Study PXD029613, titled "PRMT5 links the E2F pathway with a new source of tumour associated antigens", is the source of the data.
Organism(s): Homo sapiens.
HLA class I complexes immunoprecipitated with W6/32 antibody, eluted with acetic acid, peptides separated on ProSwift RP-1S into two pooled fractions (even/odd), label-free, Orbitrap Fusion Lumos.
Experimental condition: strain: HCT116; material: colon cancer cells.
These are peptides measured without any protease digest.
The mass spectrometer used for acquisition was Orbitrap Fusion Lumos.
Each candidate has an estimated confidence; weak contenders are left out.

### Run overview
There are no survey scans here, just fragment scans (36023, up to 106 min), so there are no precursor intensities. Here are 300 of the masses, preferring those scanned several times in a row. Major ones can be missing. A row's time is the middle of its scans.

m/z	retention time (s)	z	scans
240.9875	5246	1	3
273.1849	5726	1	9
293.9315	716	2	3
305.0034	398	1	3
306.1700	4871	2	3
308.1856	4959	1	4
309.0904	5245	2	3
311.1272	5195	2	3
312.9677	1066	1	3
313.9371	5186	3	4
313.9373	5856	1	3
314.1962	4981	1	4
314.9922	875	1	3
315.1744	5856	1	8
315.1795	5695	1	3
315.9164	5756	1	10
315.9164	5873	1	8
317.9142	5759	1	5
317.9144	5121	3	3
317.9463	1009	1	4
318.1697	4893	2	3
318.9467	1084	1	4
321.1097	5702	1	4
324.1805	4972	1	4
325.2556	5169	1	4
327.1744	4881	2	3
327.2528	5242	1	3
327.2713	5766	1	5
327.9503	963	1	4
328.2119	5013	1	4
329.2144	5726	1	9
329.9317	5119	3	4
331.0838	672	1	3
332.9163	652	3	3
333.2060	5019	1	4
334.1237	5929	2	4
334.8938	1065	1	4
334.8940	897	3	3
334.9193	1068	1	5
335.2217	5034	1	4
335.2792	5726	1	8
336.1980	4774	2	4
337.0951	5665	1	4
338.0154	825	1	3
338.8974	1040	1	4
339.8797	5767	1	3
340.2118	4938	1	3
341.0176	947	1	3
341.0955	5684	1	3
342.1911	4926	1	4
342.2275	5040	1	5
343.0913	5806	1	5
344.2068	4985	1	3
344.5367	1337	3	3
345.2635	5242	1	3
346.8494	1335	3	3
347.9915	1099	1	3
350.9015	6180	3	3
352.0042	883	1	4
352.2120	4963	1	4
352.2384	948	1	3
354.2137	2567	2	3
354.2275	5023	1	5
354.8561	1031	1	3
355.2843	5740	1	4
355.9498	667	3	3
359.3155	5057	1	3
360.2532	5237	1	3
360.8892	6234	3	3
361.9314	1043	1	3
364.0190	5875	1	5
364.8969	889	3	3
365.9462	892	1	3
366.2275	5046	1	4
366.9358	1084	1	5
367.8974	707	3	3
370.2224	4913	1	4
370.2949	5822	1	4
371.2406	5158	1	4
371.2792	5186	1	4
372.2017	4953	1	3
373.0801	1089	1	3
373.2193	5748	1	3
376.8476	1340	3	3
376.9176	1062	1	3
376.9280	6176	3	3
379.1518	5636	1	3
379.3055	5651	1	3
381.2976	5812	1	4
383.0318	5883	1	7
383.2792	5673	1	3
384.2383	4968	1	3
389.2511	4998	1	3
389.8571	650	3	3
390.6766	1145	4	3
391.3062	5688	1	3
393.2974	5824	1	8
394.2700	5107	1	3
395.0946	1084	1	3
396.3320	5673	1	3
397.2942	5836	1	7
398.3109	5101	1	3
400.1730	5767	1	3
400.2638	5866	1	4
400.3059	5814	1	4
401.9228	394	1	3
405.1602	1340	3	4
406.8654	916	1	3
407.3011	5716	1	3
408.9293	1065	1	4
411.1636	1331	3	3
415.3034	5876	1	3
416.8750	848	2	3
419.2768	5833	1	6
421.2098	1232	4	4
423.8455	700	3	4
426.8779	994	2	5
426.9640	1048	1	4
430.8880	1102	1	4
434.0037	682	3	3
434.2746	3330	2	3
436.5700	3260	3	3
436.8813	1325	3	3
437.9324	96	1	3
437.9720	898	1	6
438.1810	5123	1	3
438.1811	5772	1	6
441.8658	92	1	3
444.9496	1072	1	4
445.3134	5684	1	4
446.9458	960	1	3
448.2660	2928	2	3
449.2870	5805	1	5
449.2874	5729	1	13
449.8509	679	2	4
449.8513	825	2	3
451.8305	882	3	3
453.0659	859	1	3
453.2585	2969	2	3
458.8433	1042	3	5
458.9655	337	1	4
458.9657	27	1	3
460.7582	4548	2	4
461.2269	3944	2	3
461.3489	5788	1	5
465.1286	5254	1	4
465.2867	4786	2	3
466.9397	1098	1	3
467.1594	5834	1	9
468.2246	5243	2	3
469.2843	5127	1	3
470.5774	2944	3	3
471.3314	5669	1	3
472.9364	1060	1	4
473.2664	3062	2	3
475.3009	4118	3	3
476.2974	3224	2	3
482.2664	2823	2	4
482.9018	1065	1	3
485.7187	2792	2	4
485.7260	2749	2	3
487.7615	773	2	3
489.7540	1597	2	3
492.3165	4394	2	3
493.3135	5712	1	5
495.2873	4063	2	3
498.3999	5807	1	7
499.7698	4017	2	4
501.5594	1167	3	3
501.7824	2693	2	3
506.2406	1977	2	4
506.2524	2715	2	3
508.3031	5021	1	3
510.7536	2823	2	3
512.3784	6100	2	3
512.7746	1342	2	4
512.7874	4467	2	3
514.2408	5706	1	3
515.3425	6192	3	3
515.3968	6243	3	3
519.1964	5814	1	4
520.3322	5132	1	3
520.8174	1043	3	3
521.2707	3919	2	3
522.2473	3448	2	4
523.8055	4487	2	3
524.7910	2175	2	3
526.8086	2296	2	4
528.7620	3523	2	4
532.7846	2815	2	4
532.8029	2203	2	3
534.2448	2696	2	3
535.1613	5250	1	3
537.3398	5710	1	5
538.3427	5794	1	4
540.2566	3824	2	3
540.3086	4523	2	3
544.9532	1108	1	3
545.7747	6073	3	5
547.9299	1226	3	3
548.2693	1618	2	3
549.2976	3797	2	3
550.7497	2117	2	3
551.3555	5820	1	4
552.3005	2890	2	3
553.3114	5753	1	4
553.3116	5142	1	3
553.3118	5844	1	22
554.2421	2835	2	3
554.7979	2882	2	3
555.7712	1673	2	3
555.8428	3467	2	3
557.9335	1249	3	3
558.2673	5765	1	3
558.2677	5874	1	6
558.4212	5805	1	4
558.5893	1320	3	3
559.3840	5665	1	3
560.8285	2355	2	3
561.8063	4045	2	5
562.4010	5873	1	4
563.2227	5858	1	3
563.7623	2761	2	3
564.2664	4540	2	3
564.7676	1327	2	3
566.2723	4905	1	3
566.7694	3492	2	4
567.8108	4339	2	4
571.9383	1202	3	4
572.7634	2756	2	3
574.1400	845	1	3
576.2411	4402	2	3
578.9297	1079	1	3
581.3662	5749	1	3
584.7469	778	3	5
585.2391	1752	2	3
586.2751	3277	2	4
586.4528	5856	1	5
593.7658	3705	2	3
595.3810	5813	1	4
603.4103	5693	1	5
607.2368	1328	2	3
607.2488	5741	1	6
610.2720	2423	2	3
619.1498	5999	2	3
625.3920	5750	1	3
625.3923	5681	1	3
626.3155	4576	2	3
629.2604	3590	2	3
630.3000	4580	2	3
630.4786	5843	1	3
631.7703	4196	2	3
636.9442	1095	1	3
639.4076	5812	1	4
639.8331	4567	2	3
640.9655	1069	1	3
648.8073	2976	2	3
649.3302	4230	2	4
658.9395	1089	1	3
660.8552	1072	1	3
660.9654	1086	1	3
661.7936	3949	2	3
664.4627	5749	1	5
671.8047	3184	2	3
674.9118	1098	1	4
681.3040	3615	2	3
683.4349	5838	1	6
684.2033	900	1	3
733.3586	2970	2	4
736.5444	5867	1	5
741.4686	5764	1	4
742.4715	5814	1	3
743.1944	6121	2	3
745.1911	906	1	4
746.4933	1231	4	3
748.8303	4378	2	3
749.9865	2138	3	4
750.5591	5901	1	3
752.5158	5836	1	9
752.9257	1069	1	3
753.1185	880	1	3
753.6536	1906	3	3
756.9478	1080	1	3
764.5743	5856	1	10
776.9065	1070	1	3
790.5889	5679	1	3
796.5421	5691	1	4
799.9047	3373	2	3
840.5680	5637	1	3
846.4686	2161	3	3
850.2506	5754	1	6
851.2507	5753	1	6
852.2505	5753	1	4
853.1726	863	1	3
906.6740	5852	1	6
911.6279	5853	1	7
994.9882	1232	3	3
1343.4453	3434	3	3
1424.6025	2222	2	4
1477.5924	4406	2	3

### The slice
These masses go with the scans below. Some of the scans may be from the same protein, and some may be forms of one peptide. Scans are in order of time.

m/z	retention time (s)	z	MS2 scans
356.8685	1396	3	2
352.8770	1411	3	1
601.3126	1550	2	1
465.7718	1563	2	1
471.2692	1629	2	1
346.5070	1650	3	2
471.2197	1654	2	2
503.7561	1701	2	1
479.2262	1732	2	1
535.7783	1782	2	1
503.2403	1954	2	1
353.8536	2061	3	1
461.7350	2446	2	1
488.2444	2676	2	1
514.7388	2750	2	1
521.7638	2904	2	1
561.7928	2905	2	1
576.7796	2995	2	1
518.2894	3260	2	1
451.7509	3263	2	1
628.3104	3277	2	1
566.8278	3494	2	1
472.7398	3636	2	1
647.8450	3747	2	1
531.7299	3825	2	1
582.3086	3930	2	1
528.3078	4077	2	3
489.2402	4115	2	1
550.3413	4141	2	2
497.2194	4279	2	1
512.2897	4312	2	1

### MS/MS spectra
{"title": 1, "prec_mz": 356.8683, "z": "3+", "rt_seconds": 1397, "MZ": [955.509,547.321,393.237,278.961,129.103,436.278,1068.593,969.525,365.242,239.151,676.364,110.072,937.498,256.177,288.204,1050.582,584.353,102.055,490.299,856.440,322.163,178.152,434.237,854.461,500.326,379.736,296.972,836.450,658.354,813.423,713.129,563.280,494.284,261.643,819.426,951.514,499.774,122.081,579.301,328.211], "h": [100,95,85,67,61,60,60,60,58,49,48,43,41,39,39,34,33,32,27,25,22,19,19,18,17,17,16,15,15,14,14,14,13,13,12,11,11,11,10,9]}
Peptide call: VRHEGTRTL
Estimated confidence: 0.99
Source protein: Mitochondrial glutathione transporter SLC25A39 (SLC25A39, Q9BZJ4)
Identified fragments:
E immonium	102.055
H immonium	110.072
b2-NH3	239.151
b2	256.177
b4²⁺	261.643
a3	365.242
b3	393.237
y4	490.299
y5	547.321
b5	579.301
y6-H2O	658.354
y6	676.364
y7	813.423
b7-NH3	819.426
b7	836.450
b8	937.498
y8-H2O	951.514
y8	969.525
precursor	1068.593

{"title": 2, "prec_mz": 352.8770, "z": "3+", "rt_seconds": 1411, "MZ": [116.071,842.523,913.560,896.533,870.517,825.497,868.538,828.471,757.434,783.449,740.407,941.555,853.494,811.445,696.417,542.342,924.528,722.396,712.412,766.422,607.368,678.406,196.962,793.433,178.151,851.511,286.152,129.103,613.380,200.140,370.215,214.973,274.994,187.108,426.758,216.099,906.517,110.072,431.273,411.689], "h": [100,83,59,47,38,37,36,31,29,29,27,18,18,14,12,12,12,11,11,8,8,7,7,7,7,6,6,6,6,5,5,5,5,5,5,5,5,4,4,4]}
Peptide call: REKKTNLAP
Estimated confidence: 0.99
Source protein: Replication termination factor 2 (RTF2, Q9BY42)
Identified fragments:
y1	116.071
y2	187.108
b2	286.152
b6-H2O²⁺	370.215
b7-H2O²⁺	426.758
b4	542.342
b6-NH3	740.407
b6	757.434
a7	842.523
b7-NH3	853.494
b7	870.517
a8	913.560
b8-NH3	924.528
b8	941.555

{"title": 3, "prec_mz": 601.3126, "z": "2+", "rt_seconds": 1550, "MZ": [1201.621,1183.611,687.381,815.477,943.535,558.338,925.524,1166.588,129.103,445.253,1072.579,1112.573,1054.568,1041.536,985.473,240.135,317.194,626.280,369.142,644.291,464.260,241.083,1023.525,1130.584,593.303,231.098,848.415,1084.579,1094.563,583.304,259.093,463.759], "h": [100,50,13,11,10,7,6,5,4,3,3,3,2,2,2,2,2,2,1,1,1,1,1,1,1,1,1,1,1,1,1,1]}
Peptide call: EEQKELQRAA
Estimated confidence: 0.99
Source protein: Nitric oxide synthase-interacting protein (NOSIP, Q9Y314)
Identified fragments:
a2	231.098
b2-H2O	241.083
b2	259.093
y3	317.194
b3-H2O	369.142
y4	445.253
y8-NH3²⁺	463.759
y5	558.338
b5-H2O	626.280
b5	644.291
y6	687.381
y7	815.477
y8-H2O	925.524
y8	943.535
b8-H2O	1023.525
b8	1041.536
y9-H2O	1054.568
y9	1072.579
a9	1084.579
b9-H2O	1094.563
b9	1112.573
precursor	1201.621

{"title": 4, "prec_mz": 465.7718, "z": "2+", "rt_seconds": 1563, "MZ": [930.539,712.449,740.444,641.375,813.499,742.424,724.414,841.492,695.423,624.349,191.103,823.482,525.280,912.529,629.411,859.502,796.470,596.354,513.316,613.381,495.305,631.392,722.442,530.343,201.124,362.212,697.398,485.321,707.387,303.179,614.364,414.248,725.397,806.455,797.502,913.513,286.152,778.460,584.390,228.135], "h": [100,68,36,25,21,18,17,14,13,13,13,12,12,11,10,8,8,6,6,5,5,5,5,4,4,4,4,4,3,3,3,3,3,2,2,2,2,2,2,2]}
Peptide call: REKVQVTA
Estimated confidence: 0.99
Source protein: Nucleoprotein TPR (TPR, P12270)
Identified fragments:
y2	191.103
b2	286.152
b6-NH3²⁺	362.212
b3	414.248
a4	485.321
b4-H2O	495.305
b4	513.316
a5	613.381
b5-NH3	624.349
b5	641.375
a6	712.449
b6	740.444
a7	813.499
b7-H2O	823.482
b7	841.492
precursor	930.539

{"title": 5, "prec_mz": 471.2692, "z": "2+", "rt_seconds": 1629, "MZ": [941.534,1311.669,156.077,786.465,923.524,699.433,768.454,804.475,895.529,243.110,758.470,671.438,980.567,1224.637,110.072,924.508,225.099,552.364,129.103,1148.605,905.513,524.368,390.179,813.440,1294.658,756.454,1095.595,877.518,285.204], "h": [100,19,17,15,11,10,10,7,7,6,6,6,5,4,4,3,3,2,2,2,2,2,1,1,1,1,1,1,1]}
Peptide call: KRGPLFSH
Estimated confidence: 0.99
Source protein: Zinc transporter ZIP6 (SLC39A6, Q13433)
Identified fragments:
H immonium	110.072
y1	156.077
y2-H2O	225.099
y2	243.110
b2	285.204
y3	390.179
a5	524.368
b5	552.364
a6	671.438
b6	699.433
a7	758.470
b7-H2O	768.454
b7	786.465
y7	813.440
precursor	941.534

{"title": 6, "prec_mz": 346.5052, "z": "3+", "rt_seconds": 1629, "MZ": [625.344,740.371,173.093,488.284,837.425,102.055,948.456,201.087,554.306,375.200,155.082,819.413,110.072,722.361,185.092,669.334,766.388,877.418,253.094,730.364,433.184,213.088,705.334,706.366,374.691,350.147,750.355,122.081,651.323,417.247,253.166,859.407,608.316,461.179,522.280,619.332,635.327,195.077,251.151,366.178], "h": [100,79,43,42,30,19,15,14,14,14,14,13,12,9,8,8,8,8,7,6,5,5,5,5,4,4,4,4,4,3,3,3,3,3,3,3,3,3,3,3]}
Peptide call: AEPDHLREA
Estimated confidence: 0.98
Source protein: Dual specificity protein phosphatase 12 (DUSP12, Q9UNI6)
Identified fragments:
E immonium	102.055
H immonium	110.072
a2	173.093
internal PD-CO	185.092
b2	201.087
internal PD	213.088
internal HL	251.151
internal DH	253.094
internal PDH	350.147
internal DHL	366.178
y3	375.200
y4	488.284
internal DHLR	522.280
y5-NH3	608.316
internal PDHLR	619.332
y5	625.344
y6-H2O	722.361
y6	740.371
b7	819.413
y7	837.425
b8	948.456

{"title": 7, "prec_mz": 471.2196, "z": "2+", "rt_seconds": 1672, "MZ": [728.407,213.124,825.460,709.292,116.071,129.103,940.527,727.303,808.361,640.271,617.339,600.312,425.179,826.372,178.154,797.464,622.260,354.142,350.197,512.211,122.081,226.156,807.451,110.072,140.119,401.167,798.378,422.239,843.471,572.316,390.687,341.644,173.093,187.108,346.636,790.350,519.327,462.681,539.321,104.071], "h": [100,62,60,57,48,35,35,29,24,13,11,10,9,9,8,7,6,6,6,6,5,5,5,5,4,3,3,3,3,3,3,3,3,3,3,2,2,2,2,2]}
Peptide call: SEHASQSVP
Estimated confidence: 0.99
Source protein: Nucleoprotein TPR (TPR, P12270)
Identified fragments:
H immonium	110.072
y1	116.071
b3	354.142
b4	425.179
b5	512.211
b6-H2O	622.260
b6	640.271
b7-H2O	709.292
b7	727.303
a8	798.378
b8-H2O	808.361
b8	826.372

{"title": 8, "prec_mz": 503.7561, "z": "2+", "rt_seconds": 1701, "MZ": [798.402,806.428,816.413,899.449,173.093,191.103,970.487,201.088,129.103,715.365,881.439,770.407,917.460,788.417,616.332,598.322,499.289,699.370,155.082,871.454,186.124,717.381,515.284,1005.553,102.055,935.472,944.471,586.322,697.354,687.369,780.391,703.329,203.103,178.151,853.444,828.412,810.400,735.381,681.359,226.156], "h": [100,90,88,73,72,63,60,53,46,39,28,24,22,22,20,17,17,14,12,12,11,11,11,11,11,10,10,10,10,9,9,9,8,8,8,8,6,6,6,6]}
Peptide call: AEGKISETTA
Estimated confidence: 0.99
Source protein: ATP-dependent 6-phosphofructokinase, liver type (PFKL, P17858)
Identified fragments:
E immonium	102.055
a2	173.093
internal GK	186.124
y2	191.103
b2	201.088
internal TT	203.103
b5	499.289
b6	586.322
a7	687.369
b7-H2O	697.354
b7	715.365
y8-H2O	788.417
b8-H2O	798.402
y8	806.428
b8	816.413
b9-H2O	899.449
b9	917.460
y9	935.472

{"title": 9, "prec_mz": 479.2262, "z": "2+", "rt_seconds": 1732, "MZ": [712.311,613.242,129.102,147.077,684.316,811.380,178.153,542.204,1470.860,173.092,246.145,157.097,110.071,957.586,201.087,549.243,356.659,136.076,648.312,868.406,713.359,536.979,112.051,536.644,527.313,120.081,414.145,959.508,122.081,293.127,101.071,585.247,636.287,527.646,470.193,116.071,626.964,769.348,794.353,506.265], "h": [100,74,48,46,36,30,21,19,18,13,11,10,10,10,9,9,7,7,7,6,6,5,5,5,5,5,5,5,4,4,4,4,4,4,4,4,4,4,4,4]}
Peptide call: M(+15.99)EHQAVVGA
Estimated confidence: 0.99
Source protein: Phenylalanine--tRNA ligase alpha subunit (FARSA, Q9Y285)
Identified fragments:
Q immonium	101.071
H immonium	110.071
internal VG-CO	129.102
y2	147.077
internal VG	157.097
y3	246.145
b6²⁺	356.659
b3	414.145
b4	542.204
b5-CH4SO	549.243
a5	585.247
b5	613.242
b6-CH4SO	648.312
a6	684.316
b6	712.311
b7-NH3	794.353
b7	811.380
b8	868.406

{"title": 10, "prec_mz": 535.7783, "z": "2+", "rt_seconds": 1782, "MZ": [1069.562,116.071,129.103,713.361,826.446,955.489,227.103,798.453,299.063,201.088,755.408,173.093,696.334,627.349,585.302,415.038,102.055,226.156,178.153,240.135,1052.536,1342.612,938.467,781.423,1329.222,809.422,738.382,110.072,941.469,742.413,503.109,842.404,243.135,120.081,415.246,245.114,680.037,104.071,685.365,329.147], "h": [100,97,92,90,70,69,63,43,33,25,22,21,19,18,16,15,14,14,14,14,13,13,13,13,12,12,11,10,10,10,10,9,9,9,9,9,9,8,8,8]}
Peptide call: AEQKQQIEP
Estimated confidence: 0.99
Source protein: EEF1A lysine methyltransferase 1 (EEF1AKMT1, Q8WVE0)
Identified fragments:
E immonium	102.055
y1	116.071
a2	173.093
b2	201.088
y2-H2O	227.103
internal IE	243.135
y2	245.114
b3	329.147
b5	585.302
a6	685.365
b6-NH3	696.334
b6	713.361
y6	742.413
a7	798.453
b7-NH3	809.422
b7	826.446
b8-NH3	938.467
b8	955.489

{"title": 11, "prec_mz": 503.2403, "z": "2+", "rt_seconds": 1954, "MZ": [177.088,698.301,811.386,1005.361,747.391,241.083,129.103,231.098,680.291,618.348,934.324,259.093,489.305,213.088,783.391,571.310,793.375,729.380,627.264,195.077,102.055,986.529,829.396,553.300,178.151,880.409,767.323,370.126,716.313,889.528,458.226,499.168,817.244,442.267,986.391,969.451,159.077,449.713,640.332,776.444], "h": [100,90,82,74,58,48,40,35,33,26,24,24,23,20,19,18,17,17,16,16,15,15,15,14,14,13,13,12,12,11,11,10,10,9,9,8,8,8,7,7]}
Peptide call: EEEEKALSA
Estimated confidence: 0.99
Source protein: Protein MAK16 homolog (MAK16, Q9BXY0)
Identified fragments:
a1	102.055
y2-H2O	159.077
y2	177.088
a2	231.098
b2-H2O	241.083
b2	259.093
b3-H2O	370.126
internal EKAL	442.267
b8-H2O²⁺	449.713
internal EEKA	458.226
y5	489.305
b4-H2O	499.168
y6	618.348
b5-H2O	627.264
b6-H2O	698.301
b6	716.313
y7-H2O	729.380
y7	747.391
b7-H2O	811.386
b7	829.396

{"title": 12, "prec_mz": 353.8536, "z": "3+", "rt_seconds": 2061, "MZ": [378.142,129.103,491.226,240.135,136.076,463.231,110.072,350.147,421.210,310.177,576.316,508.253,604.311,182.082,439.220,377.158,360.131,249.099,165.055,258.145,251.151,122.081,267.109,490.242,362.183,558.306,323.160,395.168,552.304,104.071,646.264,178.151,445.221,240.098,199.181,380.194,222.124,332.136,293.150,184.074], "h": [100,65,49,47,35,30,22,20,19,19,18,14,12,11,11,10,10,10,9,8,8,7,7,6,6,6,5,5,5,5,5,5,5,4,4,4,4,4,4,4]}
Peptide call: QEHLIEKY
Estimated confidence: 0.99
Source protein: Exportin-1 (XPO1, O14980)
Identified fragments:
H immonium	110.072
Y immonium	136.076
y1	182.082
b2-H2O	240.098
internal EK-H2O	240.135
internal EH-H2O	249.099
internal HL	251.151
internal EK	258.145
internal EH	267.109
y2-NH3	293.150
y2	310.177
internal EHL-H2O	362.183
b3-H2O	377.158
b3-NH3	378.142
internal EHL	380.194
b3	395.168
y3-H2O	421.210
y3	439.220
b4-H2O	490.242
b4-NH3	491.226
b4	508.253
y4	552.304
b5-NH3	604.311

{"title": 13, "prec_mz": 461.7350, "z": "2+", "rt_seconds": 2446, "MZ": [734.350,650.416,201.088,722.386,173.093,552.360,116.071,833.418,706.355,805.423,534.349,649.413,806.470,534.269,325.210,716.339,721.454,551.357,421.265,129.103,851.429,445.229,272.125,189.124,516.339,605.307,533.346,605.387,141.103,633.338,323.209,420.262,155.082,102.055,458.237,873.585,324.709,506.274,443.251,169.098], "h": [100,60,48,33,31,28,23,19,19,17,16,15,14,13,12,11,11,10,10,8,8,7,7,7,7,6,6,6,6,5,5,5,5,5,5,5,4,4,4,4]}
Peptide call: AETRFEVA
Estimated confidence: 0.99
Source protein: Nucleoprotein TPR (TPR, P12270)
Identified fragments:
E immonium	102.055
a2	173.093
y2	189.124
b2	201.088
b4	458.237
internal ETRF	534.269
b5	605.307
a6	706.355
b6-H2O	716.339
y6	722.386
b6	734.350
a7	805.423
b7	833.418
y7	851.429

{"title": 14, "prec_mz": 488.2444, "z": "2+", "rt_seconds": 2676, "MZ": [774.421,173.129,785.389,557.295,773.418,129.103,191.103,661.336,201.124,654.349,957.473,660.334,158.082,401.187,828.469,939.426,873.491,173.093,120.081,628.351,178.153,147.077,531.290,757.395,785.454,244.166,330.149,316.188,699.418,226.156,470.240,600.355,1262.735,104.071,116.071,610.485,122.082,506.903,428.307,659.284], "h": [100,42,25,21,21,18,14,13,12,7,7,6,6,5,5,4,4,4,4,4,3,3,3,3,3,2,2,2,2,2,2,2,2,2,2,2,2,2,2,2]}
Peptide call: KEADLPMTA
Estimated confidence: 0.90
Source protein: DDB1- and CUL4-associated factor 1 (DCAF1, Q9Y4B6)
Identified fragments:
y2-H2O	173.093
y2	191.103
internal PMT	330.149
y4-H2O	401.187
b5	557.295
b6	654.349
a7	757.395
b7	785.389

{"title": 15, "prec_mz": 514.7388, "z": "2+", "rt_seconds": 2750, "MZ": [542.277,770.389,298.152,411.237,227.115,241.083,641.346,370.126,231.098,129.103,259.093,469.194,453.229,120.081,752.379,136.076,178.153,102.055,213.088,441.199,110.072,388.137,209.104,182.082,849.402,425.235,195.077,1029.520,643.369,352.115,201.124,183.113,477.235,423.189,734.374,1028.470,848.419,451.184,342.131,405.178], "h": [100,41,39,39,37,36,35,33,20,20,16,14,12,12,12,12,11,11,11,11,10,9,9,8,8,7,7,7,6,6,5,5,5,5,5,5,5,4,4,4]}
Peptide call: EEEVMIAHA
Estimated confidence: 0.99
Source protein: Zinc transporter ZIP6 (SLC39A6, Q13433)
Identified fragments:
a1	102.055
H immonium	110.072
y2-H2O	209.104
y2	227.115
a2	231.098
b2-H2O	241.083
b2	259.093
y3	298.152
b3-H2O	370.126
b3	388.137
y4	411.237
internal MIAH	453.229
b4-H2O	469.194
y5	542.277
y6	641.346
y7-H2O	752.379
y7	770.389
precursor	1028.470

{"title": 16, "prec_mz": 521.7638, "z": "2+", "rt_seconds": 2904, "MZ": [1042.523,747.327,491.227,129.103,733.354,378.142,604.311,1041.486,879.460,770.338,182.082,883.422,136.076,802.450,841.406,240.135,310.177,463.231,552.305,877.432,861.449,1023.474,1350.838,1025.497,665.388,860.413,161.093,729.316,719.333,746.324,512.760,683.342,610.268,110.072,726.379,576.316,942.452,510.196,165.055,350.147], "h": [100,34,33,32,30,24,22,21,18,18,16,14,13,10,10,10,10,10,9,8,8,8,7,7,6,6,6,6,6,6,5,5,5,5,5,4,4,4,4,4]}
Relative to scan 12, this peptide measures about 17.03 Da lighter. Recurring here: scan 12's y1, y2 and y4. Shifted by that mass: scan 12's b3 to 378.142, b4 to 491.227.
Peptide call: (-17.03)-QEHLIEKY
Estimated confidence: 0.99
Source protein: Exportin-1 (XPO1, O14980)
Identified fragments:
H immonium	110.072
Y immonium	136.076
y1	182.082
y2	310.177
a3	350.147
b3	378.142
a4	463.231
b4	491.227
precursor-H2O²⁺	512.760
y4	552.305
a5	576.316
b5	604.311
y5	665.388
b6	733.354
y6	802.450
b7	861.449
precursor	1042.523

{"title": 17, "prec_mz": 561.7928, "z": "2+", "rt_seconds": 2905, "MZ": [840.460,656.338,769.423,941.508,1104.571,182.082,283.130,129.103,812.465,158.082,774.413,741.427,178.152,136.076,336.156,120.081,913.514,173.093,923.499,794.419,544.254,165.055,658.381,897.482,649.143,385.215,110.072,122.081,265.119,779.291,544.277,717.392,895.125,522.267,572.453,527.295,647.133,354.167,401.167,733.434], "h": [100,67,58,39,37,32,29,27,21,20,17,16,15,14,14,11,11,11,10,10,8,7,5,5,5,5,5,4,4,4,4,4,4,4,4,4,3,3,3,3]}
Peptide call: RLEQEIATY
Estimated confidence: 0.90
Other contenders: ARLEGEIATY [0.05]
Source protein: Keratin, type I cytoskeletal 19 (KRT19, P08727) (or a close relative)
Identified fragments, assuming the first:
Y immonium	136.076
internal AT	173.093
y1	182.082
y2-H2O	265.119
y2	283.130
y3-H2O	336.156
y3	354.167
b6²⁺	385.215
b4	527.295
b5	656.338
a6	741.427
b6	769.423
a7	812.465
b7	840.460
a8	913.514
b8-H2O	923.499
b8	941.508

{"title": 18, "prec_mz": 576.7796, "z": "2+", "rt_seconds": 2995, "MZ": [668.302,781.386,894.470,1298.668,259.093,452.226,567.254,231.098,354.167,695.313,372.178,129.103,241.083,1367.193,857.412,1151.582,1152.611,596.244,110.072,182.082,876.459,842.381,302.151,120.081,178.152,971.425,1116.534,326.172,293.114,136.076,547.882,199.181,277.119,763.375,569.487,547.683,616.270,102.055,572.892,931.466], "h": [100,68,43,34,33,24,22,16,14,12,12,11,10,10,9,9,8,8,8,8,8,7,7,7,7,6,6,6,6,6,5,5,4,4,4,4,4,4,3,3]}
Peptide call: EELLTDNRY
Estimated confidence: 0.99
Source protein: Signal recognition particle subunit SRP68 (SRP68, Q9UHB9)
Identified fragments:
a1	102.055
Y immonium	136.076
y1	182.082
a2	231.098
b2-H2O	241.083
b2	259.093
b3-H2O	354.167
b3	372.178
y3	452.226
y4	567.254
y5	668.302
y6-H2O	763.375
y6	781.386
y7-H2O	876.459
y7	894.470
Another precursor seems to contribute: HSDQQVFEY (2+, m/z 576.75): b5 596.244, b6 695.313, b7 842.381, b8 971.425

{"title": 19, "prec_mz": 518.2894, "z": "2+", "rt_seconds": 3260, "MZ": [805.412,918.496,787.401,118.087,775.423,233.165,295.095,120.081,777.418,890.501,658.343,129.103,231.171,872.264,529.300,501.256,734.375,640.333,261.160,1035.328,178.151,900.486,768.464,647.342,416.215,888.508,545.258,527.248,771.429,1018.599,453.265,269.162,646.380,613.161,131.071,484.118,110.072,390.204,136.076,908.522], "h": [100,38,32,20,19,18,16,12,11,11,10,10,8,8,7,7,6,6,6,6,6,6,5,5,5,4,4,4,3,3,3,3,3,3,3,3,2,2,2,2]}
Peptide call: FLEKESAIV
Estimated confidence: 0.99
Source protein: Nitric oxide synthase-interacting protein (NOSIP, Q9Y314)
Identified fragments:
y1	118.087
F immonium	120.081
y2	231.171
a2	233.165
b2	261.160
b3	390.204
internal KESA	416.215
y6	646.380
b5	647.342
b6	734.375
y7	775.423
a7	777.418
b7-H2O	787.401
b7	805.412
y8	888.508
a8	890.501
b8-H2O	900.486
b8	918.496

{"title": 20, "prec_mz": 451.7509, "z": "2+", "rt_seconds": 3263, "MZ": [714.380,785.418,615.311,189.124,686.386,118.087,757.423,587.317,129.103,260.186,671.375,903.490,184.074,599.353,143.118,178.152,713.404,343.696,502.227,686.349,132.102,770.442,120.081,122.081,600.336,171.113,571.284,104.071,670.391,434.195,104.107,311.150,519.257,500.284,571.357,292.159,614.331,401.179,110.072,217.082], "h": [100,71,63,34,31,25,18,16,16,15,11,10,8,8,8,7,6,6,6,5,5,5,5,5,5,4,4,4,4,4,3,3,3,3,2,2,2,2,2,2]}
Peptide call: DERTLVAV
Estimated confidence: 0.99
Source protein: U3 small nucleolar RNA-associated protein 4 homolog (UTP4, Q969X6)
Identified fragments:
y1	118.087
y2-H2O	171.113
y2	189.124
a2	217.082
b3	401.179
internal ERTL	500.284
b4	502.227
a5	587.317
b5	615.311
a6	686.386
b6	714.380
a7	757.423
y7-NH3	770.442
b7	785.418

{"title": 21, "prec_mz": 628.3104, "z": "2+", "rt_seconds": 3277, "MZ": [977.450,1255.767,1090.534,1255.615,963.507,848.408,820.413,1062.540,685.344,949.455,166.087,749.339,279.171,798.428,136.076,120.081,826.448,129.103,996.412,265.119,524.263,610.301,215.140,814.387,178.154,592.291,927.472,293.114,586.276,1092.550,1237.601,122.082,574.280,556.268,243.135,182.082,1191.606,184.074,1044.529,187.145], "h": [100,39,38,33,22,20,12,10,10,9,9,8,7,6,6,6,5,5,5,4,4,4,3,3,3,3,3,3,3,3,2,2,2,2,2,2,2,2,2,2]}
Peptide call: YEHRYVELF
Estimated confidence: 0.99
Source protein: Heterogeneous nuclear ribonucleoprotein H (HNRNPH1, P31943)
Identified fragments:
F immonium	120.081
Y immonium	136.076
y1	166.087
internal EL-CO	215.140
internal EL	243.135
a2	265.119
y2	279.171
b2	293.114
b4	586.276
b5	749.339
a6	820.413
y6	826.448
b6	848.408
a7	949.455
y7	963.507
b7	977.450
a8	1062.540
b8	1090.534
y8	1092.550
precursor	1255.615

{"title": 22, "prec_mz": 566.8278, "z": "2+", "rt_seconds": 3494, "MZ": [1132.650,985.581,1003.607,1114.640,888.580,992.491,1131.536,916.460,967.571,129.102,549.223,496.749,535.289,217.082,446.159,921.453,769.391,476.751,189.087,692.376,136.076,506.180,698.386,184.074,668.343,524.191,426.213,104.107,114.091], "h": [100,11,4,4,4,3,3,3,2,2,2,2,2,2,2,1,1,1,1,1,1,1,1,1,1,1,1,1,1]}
Peptide call: EDRVVVIRF
Estimated confidence: 0.90
Source protein: Thioredoxin-like protein 4A (TXNL4A, P83876)
Identified fragments:
a2	217.082
b6	698.386
y7	888.580
b8	967.571
y8-H2O	985.581
y8	1003.607
precursor	1132.650

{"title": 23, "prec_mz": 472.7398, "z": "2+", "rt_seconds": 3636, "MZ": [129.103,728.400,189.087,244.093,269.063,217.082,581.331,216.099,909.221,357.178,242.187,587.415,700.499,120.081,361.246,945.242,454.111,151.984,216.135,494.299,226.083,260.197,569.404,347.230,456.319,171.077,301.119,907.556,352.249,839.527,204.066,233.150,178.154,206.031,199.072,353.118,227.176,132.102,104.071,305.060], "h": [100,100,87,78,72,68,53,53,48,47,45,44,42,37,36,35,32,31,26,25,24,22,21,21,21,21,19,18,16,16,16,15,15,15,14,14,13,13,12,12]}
Peptide call: SEFSFSKL
Estimated confidence: 0.99
Source protein: Spatacsin (SPG11, Q96JI7)
Identified fragments:
F immonium	120.081
y1	132.102
a2	189.087
b2-H2O	199.072
b2	217.082
y2-H2O	242.187
y2	260.197
y3	347.230
y4	494.299
y5	581.331
y6	728.400
Another precursor seems to contribute: NELILKTL (2+, m/z 472.29): y2 233.150, b2 244.093, b3 357.178, y3 361.246, y5 587.415, y6 700.499

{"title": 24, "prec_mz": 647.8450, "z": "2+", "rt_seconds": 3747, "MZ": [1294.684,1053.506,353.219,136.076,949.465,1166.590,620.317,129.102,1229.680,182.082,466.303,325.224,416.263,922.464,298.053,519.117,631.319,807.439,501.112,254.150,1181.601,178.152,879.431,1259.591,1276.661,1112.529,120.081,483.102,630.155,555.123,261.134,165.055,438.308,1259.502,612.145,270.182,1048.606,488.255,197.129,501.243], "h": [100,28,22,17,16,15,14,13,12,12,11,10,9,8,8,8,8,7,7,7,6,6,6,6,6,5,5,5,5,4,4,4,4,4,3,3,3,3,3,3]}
Peptide call: KLMDYIDQRI
Estimated confidence: 0.99
Source protein: ATPase PAAT (PAAT, Q9H8K7)
Identified fragments:
Y immonium	136.076
y3	416.263
b4	488.255
y6	807.439
b7	879.431
y7	922.464
y8	1053.506
y9	1166.590
precursor	1294.684

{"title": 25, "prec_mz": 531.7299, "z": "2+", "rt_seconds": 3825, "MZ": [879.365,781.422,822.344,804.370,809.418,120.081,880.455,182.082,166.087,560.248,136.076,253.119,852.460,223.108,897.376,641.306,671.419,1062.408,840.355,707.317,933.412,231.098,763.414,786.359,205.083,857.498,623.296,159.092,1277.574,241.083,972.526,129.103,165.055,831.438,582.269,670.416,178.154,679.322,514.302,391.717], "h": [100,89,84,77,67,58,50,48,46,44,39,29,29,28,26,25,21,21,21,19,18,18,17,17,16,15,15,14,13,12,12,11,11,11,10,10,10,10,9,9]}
Peptide call: EEYRFDGF
Estimated confidence: 0.99
Source protein: 1,4-alpha-glucan-branching enzyme (GBE1, Q04446)
Identified fragments:
F immonium	120.081
Y immonium	136.076
y1	166.087
y2	223.108
a2	231.098
b2-H2O	241.083
b4-H2O	560.248
internal YRFD	582.269
y5-H2O	623.296
y5	641.306
b5-H2O	707.317
y6-H2O	786.359
y6	804.370
b6-H2O	822.344
b6	840.355
b7-H2O	879.365
b7	897.376
y7	933.412

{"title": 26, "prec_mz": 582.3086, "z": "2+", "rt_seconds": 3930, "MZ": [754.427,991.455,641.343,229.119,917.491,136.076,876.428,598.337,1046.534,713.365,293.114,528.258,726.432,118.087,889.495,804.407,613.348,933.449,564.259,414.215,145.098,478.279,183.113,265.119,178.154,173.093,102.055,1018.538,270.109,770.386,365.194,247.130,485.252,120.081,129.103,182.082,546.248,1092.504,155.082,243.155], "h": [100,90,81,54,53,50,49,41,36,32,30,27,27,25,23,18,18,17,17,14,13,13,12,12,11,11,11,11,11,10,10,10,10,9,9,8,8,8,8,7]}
Peptide call: YIHNILYEV
Estimated confidence: 0.99
Source protein: DENN domain-containing protein 5B (DENND5B, Q6ZUT9)
Identified fragments:
E immonium	102.055
y1	118.087
Y immonium	136.076
y2-H2O	229.119
y2	247.130
internal YE-CO	265.119
internal YE	293.114
internal IHN	365.194
b3	414.215
internal IHNI	478.279
b4	528.258
a5	613.348
b5	641.343
a6	726.432
b6	754.427
a7	889.495
b7	917.491
a8	1018.538
b8	1046.534

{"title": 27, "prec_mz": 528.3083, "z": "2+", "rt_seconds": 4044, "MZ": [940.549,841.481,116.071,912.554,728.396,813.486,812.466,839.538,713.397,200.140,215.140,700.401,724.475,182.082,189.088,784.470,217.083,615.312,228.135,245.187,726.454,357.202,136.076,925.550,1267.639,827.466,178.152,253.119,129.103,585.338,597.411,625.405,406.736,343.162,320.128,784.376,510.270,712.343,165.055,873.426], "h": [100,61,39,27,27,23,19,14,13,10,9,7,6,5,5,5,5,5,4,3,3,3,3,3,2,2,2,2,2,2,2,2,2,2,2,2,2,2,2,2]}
Peptide call: SELERLIVP
Estimated confidence: 0.99
Source protein: Transcription factor JunB (JUNB, P17275)
Identified fragments:
y1	116.071
a2	189.088
y2	215.140
b2	217.083
y5	597.411
b5	615.312
a6	700.401
y6	726.454
b6	728.396
a7	813.486
y7	839.538
b7	841.481
a8	912.554
b8	940.549

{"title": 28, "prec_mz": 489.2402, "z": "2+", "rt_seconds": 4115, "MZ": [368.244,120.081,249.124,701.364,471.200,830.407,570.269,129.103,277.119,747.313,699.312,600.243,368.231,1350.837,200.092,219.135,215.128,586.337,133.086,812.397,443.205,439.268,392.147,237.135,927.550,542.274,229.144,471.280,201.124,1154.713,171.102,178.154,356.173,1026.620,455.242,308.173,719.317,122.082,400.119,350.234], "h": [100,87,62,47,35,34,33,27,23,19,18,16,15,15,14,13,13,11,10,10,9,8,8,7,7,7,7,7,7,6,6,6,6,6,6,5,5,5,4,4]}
Peptide call: FEDFAHVI
Estimated confidence: 0.99
Source protein: Pre-mRNA-processing factor 40 homolog B (PRPF40B, Q6NWY9)
Identified fragments:
F immonium	120.081
internal HV	237.135
a2	249.124
b2	277.119
internal AHV	308.173
internal FAH	356.173
y3	368.231
b3	392.147
y4	439.268
internal FAHV	455.242
internal DFAH	471.200
y5	586.337
y6	701.364
a6	719.317
b6	747.313
y7-H2O	812.397
y7	830.407

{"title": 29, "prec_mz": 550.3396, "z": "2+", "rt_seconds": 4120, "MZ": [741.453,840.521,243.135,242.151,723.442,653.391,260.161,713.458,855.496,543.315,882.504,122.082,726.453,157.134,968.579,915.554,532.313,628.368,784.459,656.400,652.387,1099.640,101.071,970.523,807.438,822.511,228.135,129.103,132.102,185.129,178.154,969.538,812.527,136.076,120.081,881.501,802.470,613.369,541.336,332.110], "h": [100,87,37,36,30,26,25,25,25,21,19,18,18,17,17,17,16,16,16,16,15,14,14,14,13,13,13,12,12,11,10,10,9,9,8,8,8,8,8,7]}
Peptide call: ALLKDSIVQL
Estimated confidence: 0.99
Source protein: cAMP-dependent protein kinase type I-alpha regulatory subunit (PRKAR1A, P10644)
Identified fragments:
Q immonium	101.071
y1	132.102
a2	157.134
b2	185.129
internal VQ	228.135
y2-H2O	242.151
y2-NH3	243.135
y2	260.161
b5	541.336
b6	628.368
a7	713.458
b7-H2O	723.442
b7	741.453
y7-H2O	784.459
y7	802.470
a8	812.527
b8-H2O	822.511
b8	840.521
y8	915.554
b9	968.579

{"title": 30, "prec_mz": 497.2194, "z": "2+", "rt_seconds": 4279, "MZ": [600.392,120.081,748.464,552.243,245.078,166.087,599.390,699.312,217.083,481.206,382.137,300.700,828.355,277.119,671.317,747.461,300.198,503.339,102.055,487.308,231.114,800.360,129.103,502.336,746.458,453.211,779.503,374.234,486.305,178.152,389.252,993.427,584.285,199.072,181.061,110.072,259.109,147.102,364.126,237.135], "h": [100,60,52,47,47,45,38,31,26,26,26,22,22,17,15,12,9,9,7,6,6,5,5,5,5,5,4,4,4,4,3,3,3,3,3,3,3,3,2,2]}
Peptide call: DEHVAFEF
Estimated confidence: 0.99
Source protein: Beta-1,3-galactosyltransferase 6 (B3GALT6, Q96L58)
Identified fragments:
E immonium	102.055
H immonium	110.072
F immonium	120.081
y1	166.087
a2	217.083
internal HV	237.135
b2	245.078
y2-H2O	277.119
b3-H2O	364.126
b3	382.137
a4	453.211
b4	481.206
b5	552.243
a6	671.317
b6	699.312
a7	800.360
b7	828.355
Another precursor seems to contribute: DEFPLTRL (2+, m/z 495.77): y3 389.252, y4 502.336, y5 599.390, y6 746.458

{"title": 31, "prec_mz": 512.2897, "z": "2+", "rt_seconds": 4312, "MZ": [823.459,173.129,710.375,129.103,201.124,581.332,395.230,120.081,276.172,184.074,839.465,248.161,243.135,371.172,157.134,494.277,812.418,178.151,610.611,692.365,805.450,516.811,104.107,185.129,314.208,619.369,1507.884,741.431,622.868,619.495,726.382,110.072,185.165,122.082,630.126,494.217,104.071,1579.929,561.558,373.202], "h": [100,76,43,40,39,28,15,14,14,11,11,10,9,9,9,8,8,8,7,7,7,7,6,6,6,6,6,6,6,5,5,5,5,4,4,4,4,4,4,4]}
Peptide call: SLLESVFKT
Estimated confidence: 0.99
Source protein: Unconventional myosin-Ie (MYO1E, Q12965)
Identified fragments:
F immonium	120.081
a2	173.129
b2	201.124
internal LE	243.135
y2	248.161
internal FK	276.172
b3	314.208
y3	395.230
y5	581.332
y6-H2O	692.365
y6	710.375
y7-H2O	805.450
y7	823.459

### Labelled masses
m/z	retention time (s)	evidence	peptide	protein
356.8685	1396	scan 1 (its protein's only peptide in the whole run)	VRHEGTRTL	SLC25A39 (rests on one peptide)
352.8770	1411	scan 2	REKKTNLAP	RTF2
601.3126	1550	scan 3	EEQKELQRAA	NOSIP
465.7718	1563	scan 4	REKVQVTA	TPR
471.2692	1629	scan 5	KRGPLFSH	SLC39A6
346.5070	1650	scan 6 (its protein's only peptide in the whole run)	AEPDHLREA	DUSP12 (rests on one peptide)
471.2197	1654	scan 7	SEHASQSVP	TPR
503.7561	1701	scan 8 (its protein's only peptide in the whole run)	AEGKISETTA	PFKL (rests on one peptide)
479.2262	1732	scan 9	M(+15.99)EHQAVVGA	FARSA
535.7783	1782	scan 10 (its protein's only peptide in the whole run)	AEQKQQIEP	EEF1AKMT1 (rests on one peptide)
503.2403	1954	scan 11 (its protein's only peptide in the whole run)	EEEEKALSA	MAK16 (rests on one peptide)
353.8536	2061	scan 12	QEHLIEKY	XPO1
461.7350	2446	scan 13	AETRFEVA	TPR
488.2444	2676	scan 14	KEADLPMTA	DCAF1
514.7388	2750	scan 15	EEEVMIAHA	SLC39A6
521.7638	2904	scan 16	(-17.03)-QEHLIEKY	XPO1
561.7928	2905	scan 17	RLEQEIATY	KRT19 (or a close relative)
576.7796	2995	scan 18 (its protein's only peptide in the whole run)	EELLTDNRY	SRP68 (rests on one peptide)
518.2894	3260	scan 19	FLEKESAIV	NOSIP
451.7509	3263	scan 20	DERTLVAV	UTP4
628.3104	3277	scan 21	YEHRYVELF	HNRNPH1
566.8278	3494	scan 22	EDRVVVIRF	TXNL4A
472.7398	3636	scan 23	SEFSFSKL	SPG11
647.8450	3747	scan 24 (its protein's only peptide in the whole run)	KLMDYIDQRI	PAAT (rests on one peptide)
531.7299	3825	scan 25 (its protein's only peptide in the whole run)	EEYRFDGF	GBE1 (rests on one peptide)
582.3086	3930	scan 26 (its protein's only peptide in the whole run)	YIHNILYEV	DENND5B (rests on one peptide)
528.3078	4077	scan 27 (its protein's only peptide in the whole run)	SELERLIVP	JUNB (rests on one peptide)
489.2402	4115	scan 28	FEDFAHVI	PRPF40B
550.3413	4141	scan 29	ALLKDSIVQL	PRKAR1A
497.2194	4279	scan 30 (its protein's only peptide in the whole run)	DEHVAFEF	B3GALT6 (rests on one peptide)
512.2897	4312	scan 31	SLLESVFKT	MYO1E

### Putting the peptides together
- Scans 3 and 19: 2 peptides of Nitric oxide synthase-interacting protein (NOSIP, Q9Y314). These scans cover residues 97-106 and 114-122 of its 301 residues.
- Scans 4, 7 and 13: 3 peptides of Nucleoprotein TPR (TPR, P12270). These scans cover residues 1210-1217, 1246-1253 and 2234-2242 of its 2363 residues.
- Scans 5 and 15: 2 peptides of Zinc transporter ZIP6 (SLC39A6, Q13433). These scans cover residues 399-406 and 514-522 of its 755 residues.